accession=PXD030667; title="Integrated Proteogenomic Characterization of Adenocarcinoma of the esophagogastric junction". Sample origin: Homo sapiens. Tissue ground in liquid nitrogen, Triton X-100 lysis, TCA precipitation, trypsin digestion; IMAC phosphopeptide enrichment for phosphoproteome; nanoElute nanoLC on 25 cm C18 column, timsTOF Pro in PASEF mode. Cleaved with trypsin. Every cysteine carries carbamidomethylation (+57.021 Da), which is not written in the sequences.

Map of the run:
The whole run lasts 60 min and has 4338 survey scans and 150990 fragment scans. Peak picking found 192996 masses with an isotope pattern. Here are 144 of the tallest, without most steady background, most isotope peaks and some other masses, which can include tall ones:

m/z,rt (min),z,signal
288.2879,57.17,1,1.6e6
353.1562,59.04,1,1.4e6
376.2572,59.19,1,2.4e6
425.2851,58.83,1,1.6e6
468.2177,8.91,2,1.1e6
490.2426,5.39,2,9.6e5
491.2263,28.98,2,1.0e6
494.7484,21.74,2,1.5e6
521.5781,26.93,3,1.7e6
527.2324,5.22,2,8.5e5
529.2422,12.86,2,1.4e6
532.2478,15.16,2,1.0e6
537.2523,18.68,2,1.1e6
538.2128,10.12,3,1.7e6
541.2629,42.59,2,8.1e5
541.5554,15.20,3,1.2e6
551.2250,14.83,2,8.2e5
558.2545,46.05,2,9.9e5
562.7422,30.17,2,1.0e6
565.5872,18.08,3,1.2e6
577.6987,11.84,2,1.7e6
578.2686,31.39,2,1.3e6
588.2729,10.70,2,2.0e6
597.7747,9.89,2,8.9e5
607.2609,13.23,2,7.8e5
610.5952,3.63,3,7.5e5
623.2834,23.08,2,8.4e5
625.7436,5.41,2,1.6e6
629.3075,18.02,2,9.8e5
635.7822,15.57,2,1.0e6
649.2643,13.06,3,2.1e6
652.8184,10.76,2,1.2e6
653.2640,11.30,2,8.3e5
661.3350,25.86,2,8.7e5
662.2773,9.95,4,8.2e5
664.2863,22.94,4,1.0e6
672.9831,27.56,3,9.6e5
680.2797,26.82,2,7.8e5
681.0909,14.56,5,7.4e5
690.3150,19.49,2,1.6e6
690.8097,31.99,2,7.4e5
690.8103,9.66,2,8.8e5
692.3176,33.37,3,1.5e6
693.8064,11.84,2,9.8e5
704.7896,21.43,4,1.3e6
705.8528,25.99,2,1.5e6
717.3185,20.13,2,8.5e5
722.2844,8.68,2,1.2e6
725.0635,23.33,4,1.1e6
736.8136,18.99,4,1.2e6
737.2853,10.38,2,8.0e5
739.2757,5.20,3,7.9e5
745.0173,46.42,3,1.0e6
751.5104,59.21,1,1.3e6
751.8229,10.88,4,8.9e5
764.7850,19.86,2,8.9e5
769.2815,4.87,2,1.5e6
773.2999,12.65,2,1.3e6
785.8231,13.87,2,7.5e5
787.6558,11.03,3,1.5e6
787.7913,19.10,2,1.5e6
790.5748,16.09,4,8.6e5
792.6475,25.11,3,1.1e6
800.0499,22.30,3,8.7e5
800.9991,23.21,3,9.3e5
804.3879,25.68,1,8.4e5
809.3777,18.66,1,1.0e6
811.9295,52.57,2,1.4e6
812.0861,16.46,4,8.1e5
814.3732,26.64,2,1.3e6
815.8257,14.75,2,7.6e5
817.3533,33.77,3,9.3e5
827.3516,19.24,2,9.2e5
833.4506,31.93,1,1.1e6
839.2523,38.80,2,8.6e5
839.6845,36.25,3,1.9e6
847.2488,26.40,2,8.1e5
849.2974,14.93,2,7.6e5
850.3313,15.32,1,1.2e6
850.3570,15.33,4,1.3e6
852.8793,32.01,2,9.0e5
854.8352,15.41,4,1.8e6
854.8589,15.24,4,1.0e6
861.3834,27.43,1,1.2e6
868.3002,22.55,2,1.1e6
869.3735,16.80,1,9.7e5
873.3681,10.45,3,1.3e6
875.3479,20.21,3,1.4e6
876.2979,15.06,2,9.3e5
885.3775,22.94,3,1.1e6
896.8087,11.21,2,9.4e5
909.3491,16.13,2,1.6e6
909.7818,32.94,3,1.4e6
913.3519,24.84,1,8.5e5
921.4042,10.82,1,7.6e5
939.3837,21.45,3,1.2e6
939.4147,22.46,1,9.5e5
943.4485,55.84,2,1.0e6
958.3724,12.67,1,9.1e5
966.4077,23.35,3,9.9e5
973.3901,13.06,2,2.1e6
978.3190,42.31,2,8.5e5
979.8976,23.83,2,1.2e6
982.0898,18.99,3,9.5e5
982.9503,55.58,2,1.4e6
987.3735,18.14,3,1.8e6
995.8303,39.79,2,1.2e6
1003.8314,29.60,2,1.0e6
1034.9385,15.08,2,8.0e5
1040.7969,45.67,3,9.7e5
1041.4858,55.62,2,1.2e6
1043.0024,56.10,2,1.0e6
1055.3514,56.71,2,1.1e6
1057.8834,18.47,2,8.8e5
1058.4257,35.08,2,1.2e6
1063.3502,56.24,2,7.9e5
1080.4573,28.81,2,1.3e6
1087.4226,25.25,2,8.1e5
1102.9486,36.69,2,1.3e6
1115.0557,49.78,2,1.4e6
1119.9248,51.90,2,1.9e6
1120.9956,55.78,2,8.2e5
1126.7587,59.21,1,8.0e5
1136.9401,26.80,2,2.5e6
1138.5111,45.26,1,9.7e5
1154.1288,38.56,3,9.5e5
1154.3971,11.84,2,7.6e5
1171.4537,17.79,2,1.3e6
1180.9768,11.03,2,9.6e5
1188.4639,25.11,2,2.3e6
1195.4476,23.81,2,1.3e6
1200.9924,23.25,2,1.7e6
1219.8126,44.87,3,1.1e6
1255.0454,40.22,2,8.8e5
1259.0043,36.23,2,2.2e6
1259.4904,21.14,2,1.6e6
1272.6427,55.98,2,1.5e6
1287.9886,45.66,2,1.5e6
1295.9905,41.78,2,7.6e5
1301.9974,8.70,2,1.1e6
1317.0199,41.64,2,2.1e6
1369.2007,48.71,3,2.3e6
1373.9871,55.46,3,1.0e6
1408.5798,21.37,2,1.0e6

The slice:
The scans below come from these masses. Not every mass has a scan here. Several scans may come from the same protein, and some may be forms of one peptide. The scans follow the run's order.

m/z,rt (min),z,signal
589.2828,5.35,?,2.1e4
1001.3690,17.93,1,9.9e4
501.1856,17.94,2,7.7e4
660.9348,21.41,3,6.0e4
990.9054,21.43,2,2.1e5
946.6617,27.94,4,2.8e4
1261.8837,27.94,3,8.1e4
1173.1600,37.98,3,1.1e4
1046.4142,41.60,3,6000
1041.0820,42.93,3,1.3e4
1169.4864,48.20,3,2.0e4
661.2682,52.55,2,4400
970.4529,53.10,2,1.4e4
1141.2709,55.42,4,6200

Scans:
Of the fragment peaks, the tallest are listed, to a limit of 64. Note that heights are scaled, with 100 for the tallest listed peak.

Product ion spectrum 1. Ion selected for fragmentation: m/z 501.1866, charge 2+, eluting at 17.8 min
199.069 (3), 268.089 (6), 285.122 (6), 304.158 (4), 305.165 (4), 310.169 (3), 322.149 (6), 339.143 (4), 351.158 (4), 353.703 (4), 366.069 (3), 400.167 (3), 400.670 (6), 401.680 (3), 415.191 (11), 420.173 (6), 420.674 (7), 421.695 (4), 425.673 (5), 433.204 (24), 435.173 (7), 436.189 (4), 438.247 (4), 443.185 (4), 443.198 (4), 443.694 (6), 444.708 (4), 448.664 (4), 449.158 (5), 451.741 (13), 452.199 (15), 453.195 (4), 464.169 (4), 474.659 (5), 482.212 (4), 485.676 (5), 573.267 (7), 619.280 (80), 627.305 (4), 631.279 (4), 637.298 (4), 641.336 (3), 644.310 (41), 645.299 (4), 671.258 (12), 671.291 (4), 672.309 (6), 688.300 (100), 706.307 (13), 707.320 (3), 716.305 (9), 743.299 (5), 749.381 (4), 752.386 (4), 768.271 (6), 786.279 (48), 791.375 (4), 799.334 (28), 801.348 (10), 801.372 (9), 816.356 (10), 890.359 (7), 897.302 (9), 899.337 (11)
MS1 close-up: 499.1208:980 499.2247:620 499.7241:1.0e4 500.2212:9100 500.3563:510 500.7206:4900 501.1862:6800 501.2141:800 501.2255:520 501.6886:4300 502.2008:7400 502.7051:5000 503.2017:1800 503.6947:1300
Suggested sequence: SQS[Phospho]WEER [0.98]
Protein: GRB10-interacting GYF protein 2 (GIGYF2, Q6Y7W6)
Marked peaks: 199.069 b2-NH3 | 285.122 b3-H3PO4 | 304.158 y2 | 366.069 b3-NH3 | 415.191 y3-H2O | 433.204 y3 | 448.664 y6-H2O++ | 449.158 y6-NH3++ | 452.199 prec-H3PO4++ | 619.280 y4 | 688.300 y5-H3PO4 | 768.271 y5-H2O | 786.279 y5 | 816.356 y6-H3PO4 | 897.302 y6-NH3

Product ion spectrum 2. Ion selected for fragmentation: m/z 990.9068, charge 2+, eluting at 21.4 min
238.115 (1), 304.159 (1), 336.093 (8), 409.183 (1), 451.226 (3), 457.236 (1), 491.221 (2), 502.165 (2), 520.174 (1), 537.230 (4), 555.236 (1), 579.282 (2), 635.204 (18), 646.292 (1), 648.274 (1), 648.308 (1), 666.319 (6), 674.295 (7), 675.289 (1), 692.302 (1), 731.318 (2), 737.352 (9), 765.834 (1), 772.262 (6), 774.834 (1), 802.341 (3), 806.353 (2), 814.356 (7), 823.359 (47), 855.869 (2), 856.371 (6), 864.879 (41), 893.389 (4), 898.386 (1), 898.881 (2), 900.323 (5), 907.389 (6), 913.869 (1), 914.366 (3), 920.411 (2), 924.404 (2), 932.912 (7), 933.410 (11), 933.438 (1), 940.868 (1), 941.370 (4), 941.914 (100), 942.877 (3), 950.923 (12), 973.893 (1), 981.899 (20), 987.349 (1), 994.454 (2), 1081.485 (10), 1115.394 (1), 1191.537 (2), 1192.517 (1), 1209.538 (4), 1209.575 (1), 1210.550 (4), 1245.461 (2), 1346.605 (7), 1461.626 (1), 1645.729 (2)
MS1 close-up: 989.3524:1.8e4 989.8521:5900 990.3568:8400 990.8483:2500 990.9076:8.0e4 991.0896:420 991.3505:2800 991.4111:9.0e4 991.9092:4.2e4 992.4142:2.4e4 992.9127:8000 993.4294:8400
Suggested sequence: PGT[Phospho]PSDHQSQEASQFER [0.99]
Protein: GRB10-interacting GYF protein 2 (GIGYF2, Q6Y7W6)
Marked peaks: 238.115 b3-H3PO4 | 304.159 y2 | 336.093 b3 | 451.226 y3 | 502.165 b5-H2O | 520.174 b5 | 537.230 b6-H3PO4 | 579.282 y4 | 635.204 b6 | 648.308 y5-H2O | 666.319 y5 | 674.295 b7-H3PO4 | 731.318 y12++ | 737.352 y6 | 765.834 y13-H2O++ | 772.262 b7 | 774.834 y13++ | 802.341 b8-H3PO4 | 814.356 y14-H2O++ | 823.359 y14++ | 864.879 y15-H3PO4++ | 893.389 y16-H3PO4++ | 900.323 b8 | 913.869 y15++ | 914.366 y15++ isotope | 941.914 prec-H3PO4++ | 981.899 prec-H2O++ | 987.349 b9 | 994.454 y8 | 1081.485 y9 | 1115.394 b10 | 1191.537 y10-H2O | 1192.517 y10-NH3 | 1209.538 y10 | 1210.550 y10 isotope | 1346.605 y11 | 1461.626 y12 | 1645.729 y14

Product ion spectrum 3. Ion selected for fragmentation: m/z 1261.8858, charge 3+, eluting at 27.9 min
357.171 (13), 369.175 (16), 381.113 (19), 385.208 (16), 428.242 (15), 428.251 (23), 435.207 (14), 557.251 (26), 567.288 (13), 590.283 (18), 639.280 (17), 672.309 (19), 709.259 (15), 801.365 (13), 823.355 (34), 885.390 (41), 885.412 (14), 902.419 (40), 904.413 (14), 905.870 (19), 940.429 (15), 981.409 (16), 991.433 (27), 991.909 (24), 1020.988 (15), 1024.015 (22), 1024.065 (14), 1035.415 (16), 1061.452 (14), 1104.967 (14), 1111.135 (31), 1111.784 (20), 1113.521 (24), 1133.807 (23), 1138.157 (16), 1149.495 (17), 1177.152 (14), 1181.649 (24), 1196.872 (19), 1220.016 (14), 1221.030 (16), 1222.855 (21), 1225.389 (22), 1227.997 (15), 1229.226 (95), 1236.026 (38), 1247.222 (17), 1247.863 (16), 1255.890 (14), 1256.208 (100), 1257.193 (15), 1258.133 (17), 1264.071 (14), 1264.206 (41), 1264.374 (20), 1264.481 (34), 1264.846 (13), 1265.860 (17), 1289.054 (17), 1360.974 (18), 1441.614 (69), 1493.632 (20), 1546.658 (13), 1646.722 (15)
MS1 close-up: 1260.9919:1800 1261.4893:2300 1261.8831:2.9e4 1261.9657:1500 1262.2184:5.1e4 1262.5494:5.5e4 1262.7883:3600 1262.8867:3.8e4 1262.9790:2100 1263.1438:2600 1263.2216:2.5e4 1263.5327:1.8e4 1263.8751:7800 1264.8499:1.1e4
Suggested sequence: VGVEASEETPQTSSSSARPGTPSDHQSQEAS[Phospho]QFER [0.10]; else VGVEASEETPQTSSSSARPGTPSDHQS[Phospho]QEASQFER [0.10]; else VGVEASEETPQTSSSSARPGT[Phospho]PSDHQSQEASQFER [0.05]; else VGVEASEETPQTS[Phospho]SSSARPGTPSDHQSQEASQFER [0.05]
Protein: GRB10-interacting GYF protein 2 (GIGYF2, Q6Y7W6), if the peptide is right
Marked peaks for the first candidate: 385.208 b4 | 672.309 b7 | 801.365 b8 | 902.419 b9 | 1020.988 b21-H2O++ | 1113.521 b23-NH3++ | 1229.226 prec-H3PO4+++ | 1255.890 prec-H2O+++ | 1256.208 prec-NH3+++ | 1441.614 y26++

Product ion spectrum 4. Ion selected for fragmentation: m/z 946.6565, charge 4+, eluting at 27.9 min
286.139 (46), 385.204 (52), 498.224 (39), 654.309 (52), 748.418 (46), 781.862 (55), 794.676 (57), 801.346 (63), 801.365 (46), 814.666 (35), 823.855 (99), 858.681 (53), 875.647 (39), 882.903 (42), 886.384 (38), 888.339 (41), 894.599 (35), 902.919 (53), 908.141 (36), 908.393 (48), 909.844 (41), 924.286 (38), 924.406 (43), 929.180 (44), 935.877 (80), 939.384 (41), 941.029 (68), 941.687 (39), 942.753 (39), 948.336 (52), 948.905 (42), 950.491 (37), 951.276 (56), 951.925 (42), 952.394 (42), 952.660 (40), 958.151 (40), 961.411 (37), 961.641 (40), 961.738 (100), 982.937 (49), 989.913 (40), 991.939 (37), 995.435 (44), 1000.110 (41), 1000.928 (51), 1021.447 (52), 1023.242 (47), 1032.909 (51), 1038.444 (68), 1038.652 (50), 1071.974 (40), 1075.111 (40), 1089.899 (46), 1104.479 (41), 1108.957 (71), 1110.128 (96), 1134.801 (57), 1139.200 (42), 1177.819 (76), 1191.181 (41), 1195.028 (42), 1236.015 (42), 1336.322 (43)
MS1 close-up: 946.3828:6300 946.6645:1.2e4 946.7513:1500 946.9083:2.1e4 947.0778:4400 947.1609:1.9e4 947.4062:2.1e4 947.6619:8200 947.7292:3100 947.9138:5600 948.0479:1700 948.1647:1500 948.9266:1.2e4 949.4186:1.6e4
Suggested sequence: VGVEASEETPQTSSSSARPGTPSDHQSQEAS[Phospho]QFER [0.25]; else VGVEASEET[Phospho]PQTSSSSARPGTPSDHQSQEASQFER [0.15]; else VGVEAS[Phospho]EETPQTSSSSARPGTPSDHQSQEASQFER [0.05]
Protein: GRB10-interacting GYF protein 2 (GIGYF2, Q6Y7W6), if the peptide is right
Marked peaks for the first candidate: 385.204 b4 | 654.309 b7-H2O | 794.676 y21+++ | 801.365 b8 | 886.384 y24+++ | 961.411 y26+++ | 961.738 y26+++ isotope | 1104.479 y19++ | 1110.128 y30+++

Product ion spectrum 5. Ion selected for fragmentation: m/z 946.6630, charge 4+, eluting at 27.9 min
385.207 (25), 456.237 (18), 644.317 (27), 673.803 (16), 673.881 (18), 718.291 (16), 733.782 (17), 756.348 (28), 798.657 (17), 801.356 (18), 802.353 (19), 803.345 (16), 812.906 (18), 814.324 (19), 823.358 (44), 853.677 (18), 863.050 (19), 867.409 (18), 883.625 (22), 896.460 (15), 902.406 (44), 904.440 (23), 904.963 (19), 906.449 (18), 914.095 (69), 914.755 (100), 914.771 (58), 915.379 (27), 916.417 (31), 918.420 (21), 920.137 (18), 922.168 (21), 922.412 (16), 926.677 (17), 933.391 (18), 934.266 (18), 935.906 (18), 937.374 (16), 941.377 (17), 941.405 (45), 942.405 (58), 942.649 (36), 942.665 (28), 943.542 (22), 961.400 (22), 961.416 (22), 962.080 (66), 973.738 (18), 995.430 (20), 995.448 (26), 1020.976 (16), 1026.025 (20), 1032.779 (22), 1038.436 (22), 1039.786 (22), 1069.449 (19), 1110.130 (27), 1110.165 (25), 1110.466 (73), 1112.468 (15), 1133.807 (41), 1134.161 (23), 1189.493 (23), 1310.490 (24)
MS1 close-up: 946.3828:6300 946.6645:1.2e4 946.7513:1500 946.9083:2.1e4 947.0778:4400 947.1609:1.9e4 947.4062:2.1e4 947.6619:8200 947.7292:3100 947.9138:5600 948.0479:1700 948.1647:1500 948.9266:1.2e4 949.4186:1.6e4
Suggested sequence: VGVEASEETPQTS[Phospho]SSSARPGTPSDHQSQEASQFER [0.10]; else VGVEASEETPQTSS[Phospho]SSARPGTPSDHQSQEASQFER [0.10]; else VGVEASEETPQTSSS[Phospho]SARPGTPSDHQSQEASQFER [0.10]; else VGVEASEETPQTSSSSARPGT[Phospho]PSDHQSQEASQFER [0.10]
Protein: GRB10-interacting GYF protein 2 (GIGYF2, Q6Y7W6), if the peptide is right
Marked peaks for the first candidate: 385.207 b4 | 456.237 b5 | 673.803 y11++ | 801.356 b8 | 823.358 y14++ | 902.406 b9 | 922.168 prec-H3PO4++++ | 922.412 prec-H3PO4++++ isotope | 933.391 b18-H2O++ | 942.405 b18++ | 961.416 y26+++ | 1020.976 b21-H3PO4++ | 1110.130 y30+++ | 1110.466 y30+++ isotope | 1133.807 y31+++

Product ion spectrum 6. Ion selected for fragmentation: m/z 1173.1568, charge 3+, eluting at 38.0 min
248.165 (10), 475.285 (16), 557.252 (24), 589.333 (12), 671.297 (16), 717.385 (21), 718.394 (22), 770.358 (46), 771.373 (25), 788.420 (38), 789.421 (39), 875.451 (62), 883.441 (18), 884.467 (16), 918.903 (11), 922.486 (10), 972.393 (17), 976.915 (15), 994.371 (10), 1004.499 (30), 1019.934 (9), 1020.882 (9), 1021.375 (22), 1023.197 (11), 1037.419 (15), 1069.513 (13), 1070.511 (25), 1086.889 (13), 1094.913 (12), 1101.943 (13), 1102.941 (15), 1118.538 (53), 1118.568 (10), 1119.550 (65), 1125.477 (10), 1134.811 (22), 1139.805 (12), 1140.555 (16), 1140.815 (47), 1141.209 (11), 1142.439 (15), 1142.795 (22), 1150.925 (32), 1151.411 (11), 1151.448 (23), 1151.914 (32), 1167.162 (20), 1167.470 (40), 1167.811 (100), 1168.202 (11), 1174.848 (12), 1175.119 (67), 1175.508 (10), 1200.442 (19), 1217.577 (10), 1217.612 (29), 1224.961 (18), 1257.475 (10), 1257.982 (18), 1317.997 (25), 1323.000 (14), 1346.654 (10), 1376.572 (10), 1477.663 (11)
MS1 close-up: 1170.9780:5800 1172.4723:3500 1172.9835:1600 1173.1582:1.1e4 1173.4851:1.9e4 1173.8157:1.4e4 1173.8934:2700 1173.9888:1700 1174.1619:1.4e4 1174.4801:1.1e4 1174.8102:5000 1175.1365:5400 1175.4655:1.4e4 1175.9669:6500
Suggested sequence: KPDSENVLGEDES[Phospho]SDDQDMEVNESAQNNLTK [0.50]; else KPDSENVLGEDESS[Phospho]DDQDMEVNESAQNNLTK [0.50]
Protein: UNC93-like protein MFSD11 (MFSD11, O43934)
Marked peaks for the first candidate: 248.165 y2 | 475.285 y4 | 557.252 b5 | 589.333 y5 | 671.297 b6 | 717.385 y6 | 770.358 b7 | 788.420 y7 | 789.421 y7 isotope | 875.451 y8 | 883.441 b8 | 1004.499 y9 | 1020.882 b18++ | 1021.375 b18++ isotope | 1037.419 b19-H3PO4++ | 1069.513 b10 | 1101.943 b20-H3PO4++ | 1102.941 y19++ | 1118.538 y10 | 1119.550 y10 isotope | 1150.925 b20++ | 1151.448 b21-H3PO4++ | 1167.162 prec-H2O+++ | 1167.470 y20++ | 1200.442 b21++ | 1217.612 y11 | 1224.961 y21++ | 1257.475 b22++ | 1257.982 b22++ isotope | 1317.997 y23++ | 1346.654 y12

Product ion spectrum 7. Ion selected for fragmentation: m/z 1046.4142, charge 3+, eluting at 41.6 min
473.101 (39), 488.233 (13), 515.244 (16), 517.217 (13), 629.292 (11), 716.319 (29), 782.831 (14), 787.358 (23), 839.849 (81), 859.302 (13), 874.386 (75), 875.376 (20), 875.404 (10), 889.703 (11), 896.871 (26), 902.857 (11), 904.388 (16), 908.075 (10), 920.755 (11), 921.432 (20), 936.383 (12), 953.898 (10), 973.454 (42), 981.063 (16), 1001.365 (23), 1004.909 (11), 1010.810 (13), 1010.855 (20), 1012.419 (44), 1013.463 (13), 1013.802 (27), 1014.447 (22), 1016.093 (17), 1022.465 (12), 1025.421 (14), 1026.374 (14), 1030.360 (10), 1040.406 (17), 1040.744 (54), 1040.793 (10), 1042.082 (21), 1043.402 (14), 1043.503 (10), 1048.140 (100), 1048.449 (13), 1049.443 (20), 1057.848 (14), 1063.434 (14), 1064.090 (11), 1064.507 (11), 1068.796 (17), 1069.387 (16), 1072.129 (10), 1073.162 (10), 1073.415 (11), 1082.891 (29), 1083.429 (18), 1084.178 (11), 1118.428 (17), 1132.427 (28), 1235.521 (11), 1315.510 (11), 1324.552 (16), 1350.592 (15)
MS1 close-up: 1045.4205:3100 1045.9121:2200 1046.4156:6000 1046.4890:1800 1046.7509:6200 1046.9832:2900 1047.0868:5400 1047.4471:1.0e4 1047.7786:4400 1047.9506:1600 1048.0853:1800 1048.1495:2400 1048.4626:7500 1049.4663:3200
Suggested sequence: KSM[Oxidation]S[Phospho]EDGGLQESNPCADDFVSASTADVSH [0.45]; else KS[Phospho]M[Oxidation]SEDGGLQESNPCADDFVSASTADVSH [0.40]
Protein: Late secretory pathway protein AVL9 homolog (AVL9, Q8NBF6)
Marked peaks for the first candidate: 629.292 y6 | 716.319 y7 | 787.358 y8 | 839.849 y16++ | 874.386 y9 | 896.871 y17++ | 902.857 b17-H3PO4++ | 973.454 y10 | 1001.365 b9 | 1004.909 y19++ | 1040.406 prec-H2O+++ | 1040.744 prec-NH3+++ | 1082.891 b19++ | 1083.429 b20-H3PO4++ | 1132.427 b20++ | 1350.592 y13

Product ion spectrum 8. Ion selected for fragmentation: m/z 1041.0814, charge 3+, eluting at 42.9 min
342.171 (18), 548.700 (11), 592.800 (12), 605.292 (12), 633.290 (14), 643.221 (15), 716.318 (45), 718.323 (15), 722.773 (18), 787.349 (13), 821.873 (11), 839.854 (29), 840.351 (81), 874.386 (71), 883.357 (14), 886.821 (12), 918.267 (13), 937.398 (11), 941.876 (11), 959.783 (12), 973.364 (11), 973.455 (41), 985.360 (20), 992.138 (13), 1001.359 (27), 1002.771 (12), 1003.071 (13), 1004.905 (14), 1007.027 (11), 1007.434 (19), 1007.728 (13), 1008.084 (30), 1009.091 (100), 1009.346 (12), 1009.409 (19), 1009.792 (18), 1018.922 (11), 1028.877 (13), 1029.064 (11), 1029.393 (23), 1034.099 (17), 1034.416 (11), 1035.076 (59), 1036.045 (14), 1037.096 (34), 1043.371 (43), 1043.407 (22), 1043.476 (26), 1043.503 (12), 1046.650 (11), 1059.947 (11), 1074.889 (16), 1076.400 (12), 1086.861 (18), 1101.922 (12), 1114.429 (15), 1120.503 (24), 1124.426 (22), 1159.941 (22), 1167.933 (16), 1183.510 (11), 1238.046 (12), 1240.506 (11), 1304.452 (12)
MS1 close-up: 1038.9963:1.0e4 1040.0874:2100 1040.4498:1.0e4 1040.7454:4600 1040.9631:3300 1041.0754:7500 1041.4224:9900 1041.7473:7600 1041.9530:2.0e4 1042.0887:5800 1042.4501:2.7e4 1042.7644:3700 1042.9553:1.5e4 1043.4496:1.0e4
Suggested sequence: KS[Phospho]MSEDGGLQESNPCADDFVSASTADVSH [0.45]; else KSMS[Phospho]EDGGLQESNPCADDFVSASTADVSH [0.45]
Protein: Late secretory pathway protein AVL9 homolog (AVL9, Q8NBF6)
Marked peaks for the first candidate: 342.171 y3 | 548.700 b10-NH3++ | 643.221 b5 | 716.318 y7 | 787.349 y8 | 839.854 y16++ | 874.386 y9 | 973.455 y10 | 985.360 b9 | 1001.359 b18++ | 1004.905 y19++ | 1035.076 prec-H2O+++ | 1059.947 y20-H2O++ | 1074.889 b19++ | 1120.503 y11 | 1124.426 b20++ | 1167.933 b21++

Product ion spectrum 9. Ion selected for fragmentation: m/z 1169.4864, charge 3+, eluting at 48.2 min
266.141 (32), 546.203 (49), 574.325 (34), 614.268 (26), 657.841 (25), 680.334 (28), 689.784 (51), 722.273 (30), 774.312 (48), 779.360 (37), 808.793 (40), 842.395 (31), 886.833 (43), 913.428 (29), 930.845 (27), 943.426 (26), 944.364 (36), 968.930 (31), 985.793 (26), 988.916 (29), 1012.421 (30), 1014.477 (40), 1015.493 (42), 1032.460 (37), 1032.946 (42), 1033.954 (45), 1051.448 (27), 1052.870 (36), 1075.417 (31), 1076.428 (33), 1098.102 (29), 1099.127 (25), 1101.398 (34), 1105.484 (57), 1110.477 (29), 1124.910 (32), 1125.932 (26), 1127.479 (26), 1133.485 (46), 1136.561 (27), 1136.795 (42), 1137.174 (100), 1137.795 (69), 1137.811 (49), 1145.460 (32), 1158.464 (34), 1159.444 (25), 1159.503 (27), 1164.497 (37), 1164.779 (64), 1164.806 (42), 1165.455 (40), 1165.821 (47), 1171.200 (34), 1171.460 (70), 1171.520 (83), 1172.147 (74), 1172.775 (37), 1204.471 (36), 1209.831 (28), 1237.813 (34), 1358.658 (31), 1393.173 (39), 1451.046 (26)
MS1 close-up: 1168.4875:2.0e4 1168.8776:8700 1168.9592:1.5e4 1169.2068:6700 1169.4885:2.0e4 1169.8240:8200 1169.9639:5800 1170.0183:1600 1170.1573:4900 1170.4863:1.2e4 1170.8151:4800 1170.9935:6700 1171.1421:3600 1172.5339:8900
Suggested sequence: KS[Phospho]MSEDGGLQESNPCADDFVSASTADVSHTNLG [0.30]; else KSMS[Phospho]EDGGLQESNPCADDFVSASTADVSHTNLG [0.25]
Protein: Late secretory pathway protein AVL9 homolog (AVL9, Q8NBF6), if the peptide is right
Marked peaks for the first candidate: 722.273 b13++ | 774.312 b8-H3PO4 | 842.395 y8 | 913.428 y9 | 1014.477 y10 | 1032.460 y20++ | 1075.417 b20-H3PO4++ | 1159.444 b21-NH3++ | 1358.658 y14

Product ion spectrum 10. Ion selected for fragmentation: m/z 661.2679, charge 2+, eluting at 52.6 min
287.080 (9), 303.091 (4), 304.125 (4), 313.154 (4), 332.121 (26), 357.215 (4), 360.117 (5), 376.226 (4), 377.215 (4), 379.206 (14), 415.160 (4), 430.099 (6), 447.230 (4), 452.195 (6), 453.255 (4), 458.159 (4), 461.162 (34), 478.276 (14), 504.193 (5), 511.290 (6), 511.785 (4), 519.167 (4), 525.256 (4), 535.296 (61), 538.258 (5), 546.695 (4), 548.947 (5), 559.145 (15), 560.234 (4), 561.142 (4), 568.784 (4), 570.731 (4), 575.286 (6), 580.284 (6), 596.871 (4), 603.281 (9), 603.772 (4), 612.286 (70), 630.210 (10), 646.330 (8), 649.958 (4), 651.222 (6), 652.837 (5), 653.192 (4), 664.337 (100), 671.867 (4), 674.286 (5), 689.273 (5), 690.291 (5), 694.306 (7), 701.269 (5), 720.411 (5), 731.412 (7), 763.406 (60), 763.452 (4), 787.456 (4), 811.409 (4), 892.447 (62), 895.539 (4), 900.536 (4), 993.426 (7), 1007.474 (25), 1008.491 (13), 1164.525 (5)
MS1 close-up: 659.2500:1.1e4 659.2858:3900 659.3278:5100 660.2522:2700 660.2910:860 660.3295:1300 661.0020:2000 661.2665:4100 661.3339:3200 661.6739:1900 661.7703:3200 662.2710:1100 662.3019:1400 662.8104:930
Suggested sequence: S[Phospho]FDEVEGVFGR [0.99]
Protein: GRB10-interacting GYF protein 2 (GIGYF2, Q6Y7W6)
Marked peaks: 287.080 a2 | 332.121 b3-H3PO4 | 379.206 y3 | 430.099 b3 | 461.162 b4-H3PO4 | 478.276 y4 | 535.296 y5 | 559.145 b4 | 560.234 b5-H3PO4 | 612.286 prec-H3PO4++ | 646.330 y6-H2O | 664.337 y6 | 689.273 b6-H3PO4 | 763.406 y7 | 892.447 y8 | 1007.474 y9

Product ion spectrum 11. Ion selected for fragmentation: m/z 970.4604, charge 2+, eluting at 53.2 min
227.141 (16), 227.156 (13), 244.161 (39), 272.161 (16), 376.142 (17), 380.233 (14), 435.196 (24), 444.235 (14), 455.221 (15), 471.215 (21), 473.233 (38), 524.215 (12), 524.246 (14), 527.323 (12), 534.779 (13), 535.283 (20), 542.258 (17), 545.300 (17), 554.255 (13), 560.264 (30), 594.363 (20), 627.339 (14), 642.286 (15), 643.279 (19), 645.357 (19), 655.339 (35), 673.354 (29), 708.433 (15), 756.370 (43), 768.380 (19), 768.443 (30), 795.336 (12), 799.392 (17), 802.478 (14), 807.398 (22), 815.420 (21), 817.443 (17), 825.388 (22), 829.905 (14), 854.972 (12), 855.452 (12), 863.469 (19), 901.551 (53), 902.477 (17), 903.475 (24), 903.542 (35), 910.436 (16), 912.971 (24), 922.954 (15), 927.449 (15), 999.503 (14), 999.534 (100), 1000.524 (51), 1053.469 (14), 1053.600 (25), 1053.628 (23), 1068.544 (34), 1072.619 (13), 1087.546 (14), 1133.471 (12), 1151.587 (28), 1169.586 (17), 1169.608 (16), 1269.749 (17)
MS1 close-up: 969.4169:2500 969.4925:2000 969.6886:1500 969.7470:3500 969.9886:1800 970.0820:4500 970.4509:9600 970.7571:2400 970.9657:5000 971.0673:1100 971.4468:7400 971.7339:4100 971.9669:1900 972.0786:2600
Suggested sequence: ALSSGGSITS[Phospho]PPLS[Phospho]PALPK [0.98]
Protein: GRB10-interacting GYF protein 2 (GIGYF2, Q6Y7W6)
Marked peaks: 227.141 y2-NH3 | 244.161 y2 | 272.161 b3 | 455.221 b6-H2O | 473.233 b6 | 534.779 y10-H3PO4++ | 542.258 b7-H2O | 560.264 b7 | 594.363 y6-H3PO4 | 645.357 a8 | 655.339 b8-H2O | 673.354 b8 | 901.551 y9-H3PO4 | 902.477 y8 | 999.534 y9 | 1068.544 y10-H3PO4 | 1169.586 y11-H3PO4

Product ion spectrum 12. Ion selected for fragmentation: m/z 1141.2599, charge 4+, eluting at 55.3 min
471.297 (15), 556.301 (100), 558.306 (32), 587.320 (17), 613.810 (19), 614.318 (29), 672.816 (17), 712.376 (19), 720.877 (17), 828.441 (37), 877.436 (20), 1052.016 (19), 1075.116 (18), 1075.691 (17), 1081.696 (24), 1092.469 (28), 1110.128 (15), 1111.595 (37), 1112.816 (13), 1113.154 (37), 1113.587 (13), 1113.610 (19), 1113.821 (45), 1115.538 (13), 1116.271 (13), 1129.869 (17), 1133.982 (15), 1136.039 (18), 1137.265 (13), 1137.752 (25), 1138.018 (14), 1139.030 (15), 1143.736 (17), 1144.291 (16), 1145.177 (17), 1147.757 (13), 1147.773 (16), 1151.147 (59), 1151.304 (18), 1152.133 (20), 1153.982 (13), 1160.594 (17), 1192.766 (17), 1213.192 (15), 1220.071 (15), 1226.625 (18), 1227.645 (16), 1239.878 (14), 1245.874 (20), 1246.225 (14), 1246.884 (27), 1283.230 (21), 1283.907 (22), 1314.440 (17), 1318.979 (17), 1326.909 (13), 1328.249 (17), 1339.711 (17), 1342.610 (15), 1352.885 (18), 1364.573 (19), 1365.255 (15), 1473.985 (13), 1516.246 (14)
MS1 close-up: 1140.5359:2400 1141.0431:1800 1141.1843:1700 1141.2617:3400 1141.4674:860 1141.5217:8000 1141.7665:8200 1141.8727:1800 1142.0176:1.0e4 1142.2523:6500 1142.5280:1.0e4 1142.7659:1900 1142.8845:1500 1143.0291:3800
Suggested sequence: GQEPNDTNQYLKPPSRPS[Phospho]PDSSESDWETLDPSVLEDPNLK [0.20]; else GQEPNDTNQY[Phospho]LKPPSRPSPDSSESDWETLDPSVLEDPNLK [0.10]; else GQEPNDTNQYLKPPS[Phospho]RPSPDSSESDWETLDPSVLEDPNLK [0.05]; else GQEPNDTNQYLKPPSRPSPDSS[Phospho]ESDWETLDPSVLEDPNLK [0.05]
Protein: Late secretory pathway protein AVL9 homolog (AVL9, Q8NBF6), if the peptide is right
Marked peaks for the first candidate: 471.297 y4 | 556.301 y10++ | 613.810 y11++ | 712.376 y13-NH3++ | 720.877 y13++ | 828.441 y7 | 1075.116 b28+++ | 1111.595 y10 | 1112.816 b29+++ | 1113.154 b29+++ isotope | 1151.147 b30+++ | 1226.625 y11 | 1283.230 b34+++ | 1339.711 y12 | 1364.573 b36+++

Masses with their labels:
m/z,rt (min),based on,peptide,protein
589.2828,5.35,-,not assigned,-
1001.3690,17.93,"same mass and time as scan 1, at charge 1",SQS[Phospho]WEER,GIGYF2
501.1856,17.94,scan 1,SQS[Phospho]WEER,GIGYF2
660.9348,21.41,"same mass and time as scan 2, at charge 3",PGT[Phospho]PSDHQSQEASQFER,GIGYF2
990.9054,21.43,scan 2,PGT[Phospho]PSDHQSQEASQFER,GIGYF2
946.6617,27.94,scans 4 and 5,VGVEASEETPQTSSSSARPGTPSDHQSQEAS[Phospho]QFER (only a guess),"GIGYF2, if the peptide is right"
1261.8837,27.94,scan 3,VGVEASEETPQTSSSSARPGTPSDHQSQEAS[Phospho]QFER (only a guess),"GIGYF2, if the peptide is right"
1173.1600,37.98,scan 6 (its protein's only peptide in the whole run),KPDSENVLGEDES[Phospho]SDDQDMEVNESAQNNLTK (site uncertain),MFSD11 (rests on one peptide)
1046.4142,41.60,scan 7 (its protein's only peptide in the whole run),KSM[Oxidation]S[Phospho]EDGGLQESNPCADDFVSASTADVSH (site uncertain),AVL9 (rests on one peptide)
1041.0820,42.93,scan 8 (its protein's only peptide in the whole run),KS[Phospho]MSEDGGLQESNPCADDFVSASTADVSH (site uncertain),AVL9 (rests on one peptide)
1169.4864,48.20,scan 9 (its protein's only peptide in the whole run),KS[Phospho]MSEDGGLQESNPCADDFVSASTADVSHTNLG (only a guess),"AVL9, if the peptide is right (rests on one peptide)"
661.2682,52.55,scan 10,S[Phospho]FDEVEGVFGR,GIGYF2
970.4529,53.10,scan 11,ALSSGGSITS[Phospho]PPLS[Phospho]PALPK,GIGYF2
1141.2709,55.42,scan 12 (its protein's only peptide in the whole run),GQEPNDTNQYLKPPSRPS[Phospho]PDSSESDWETLDPSVLEDPNLK (only a guess),"AVL9, if the peptide is right (rests on one peptide)"

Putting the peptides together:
- Scans 1, 2, 10 and 11: 4 peptides of GRB10-interacting GYF protein 2 (GIGYF2, Q6Y7W6). These scans cover residues 17-35, 139-149, 158-164 and 380-396 of its 1299 residues. Scans 3, 4 and 5 may belong here too.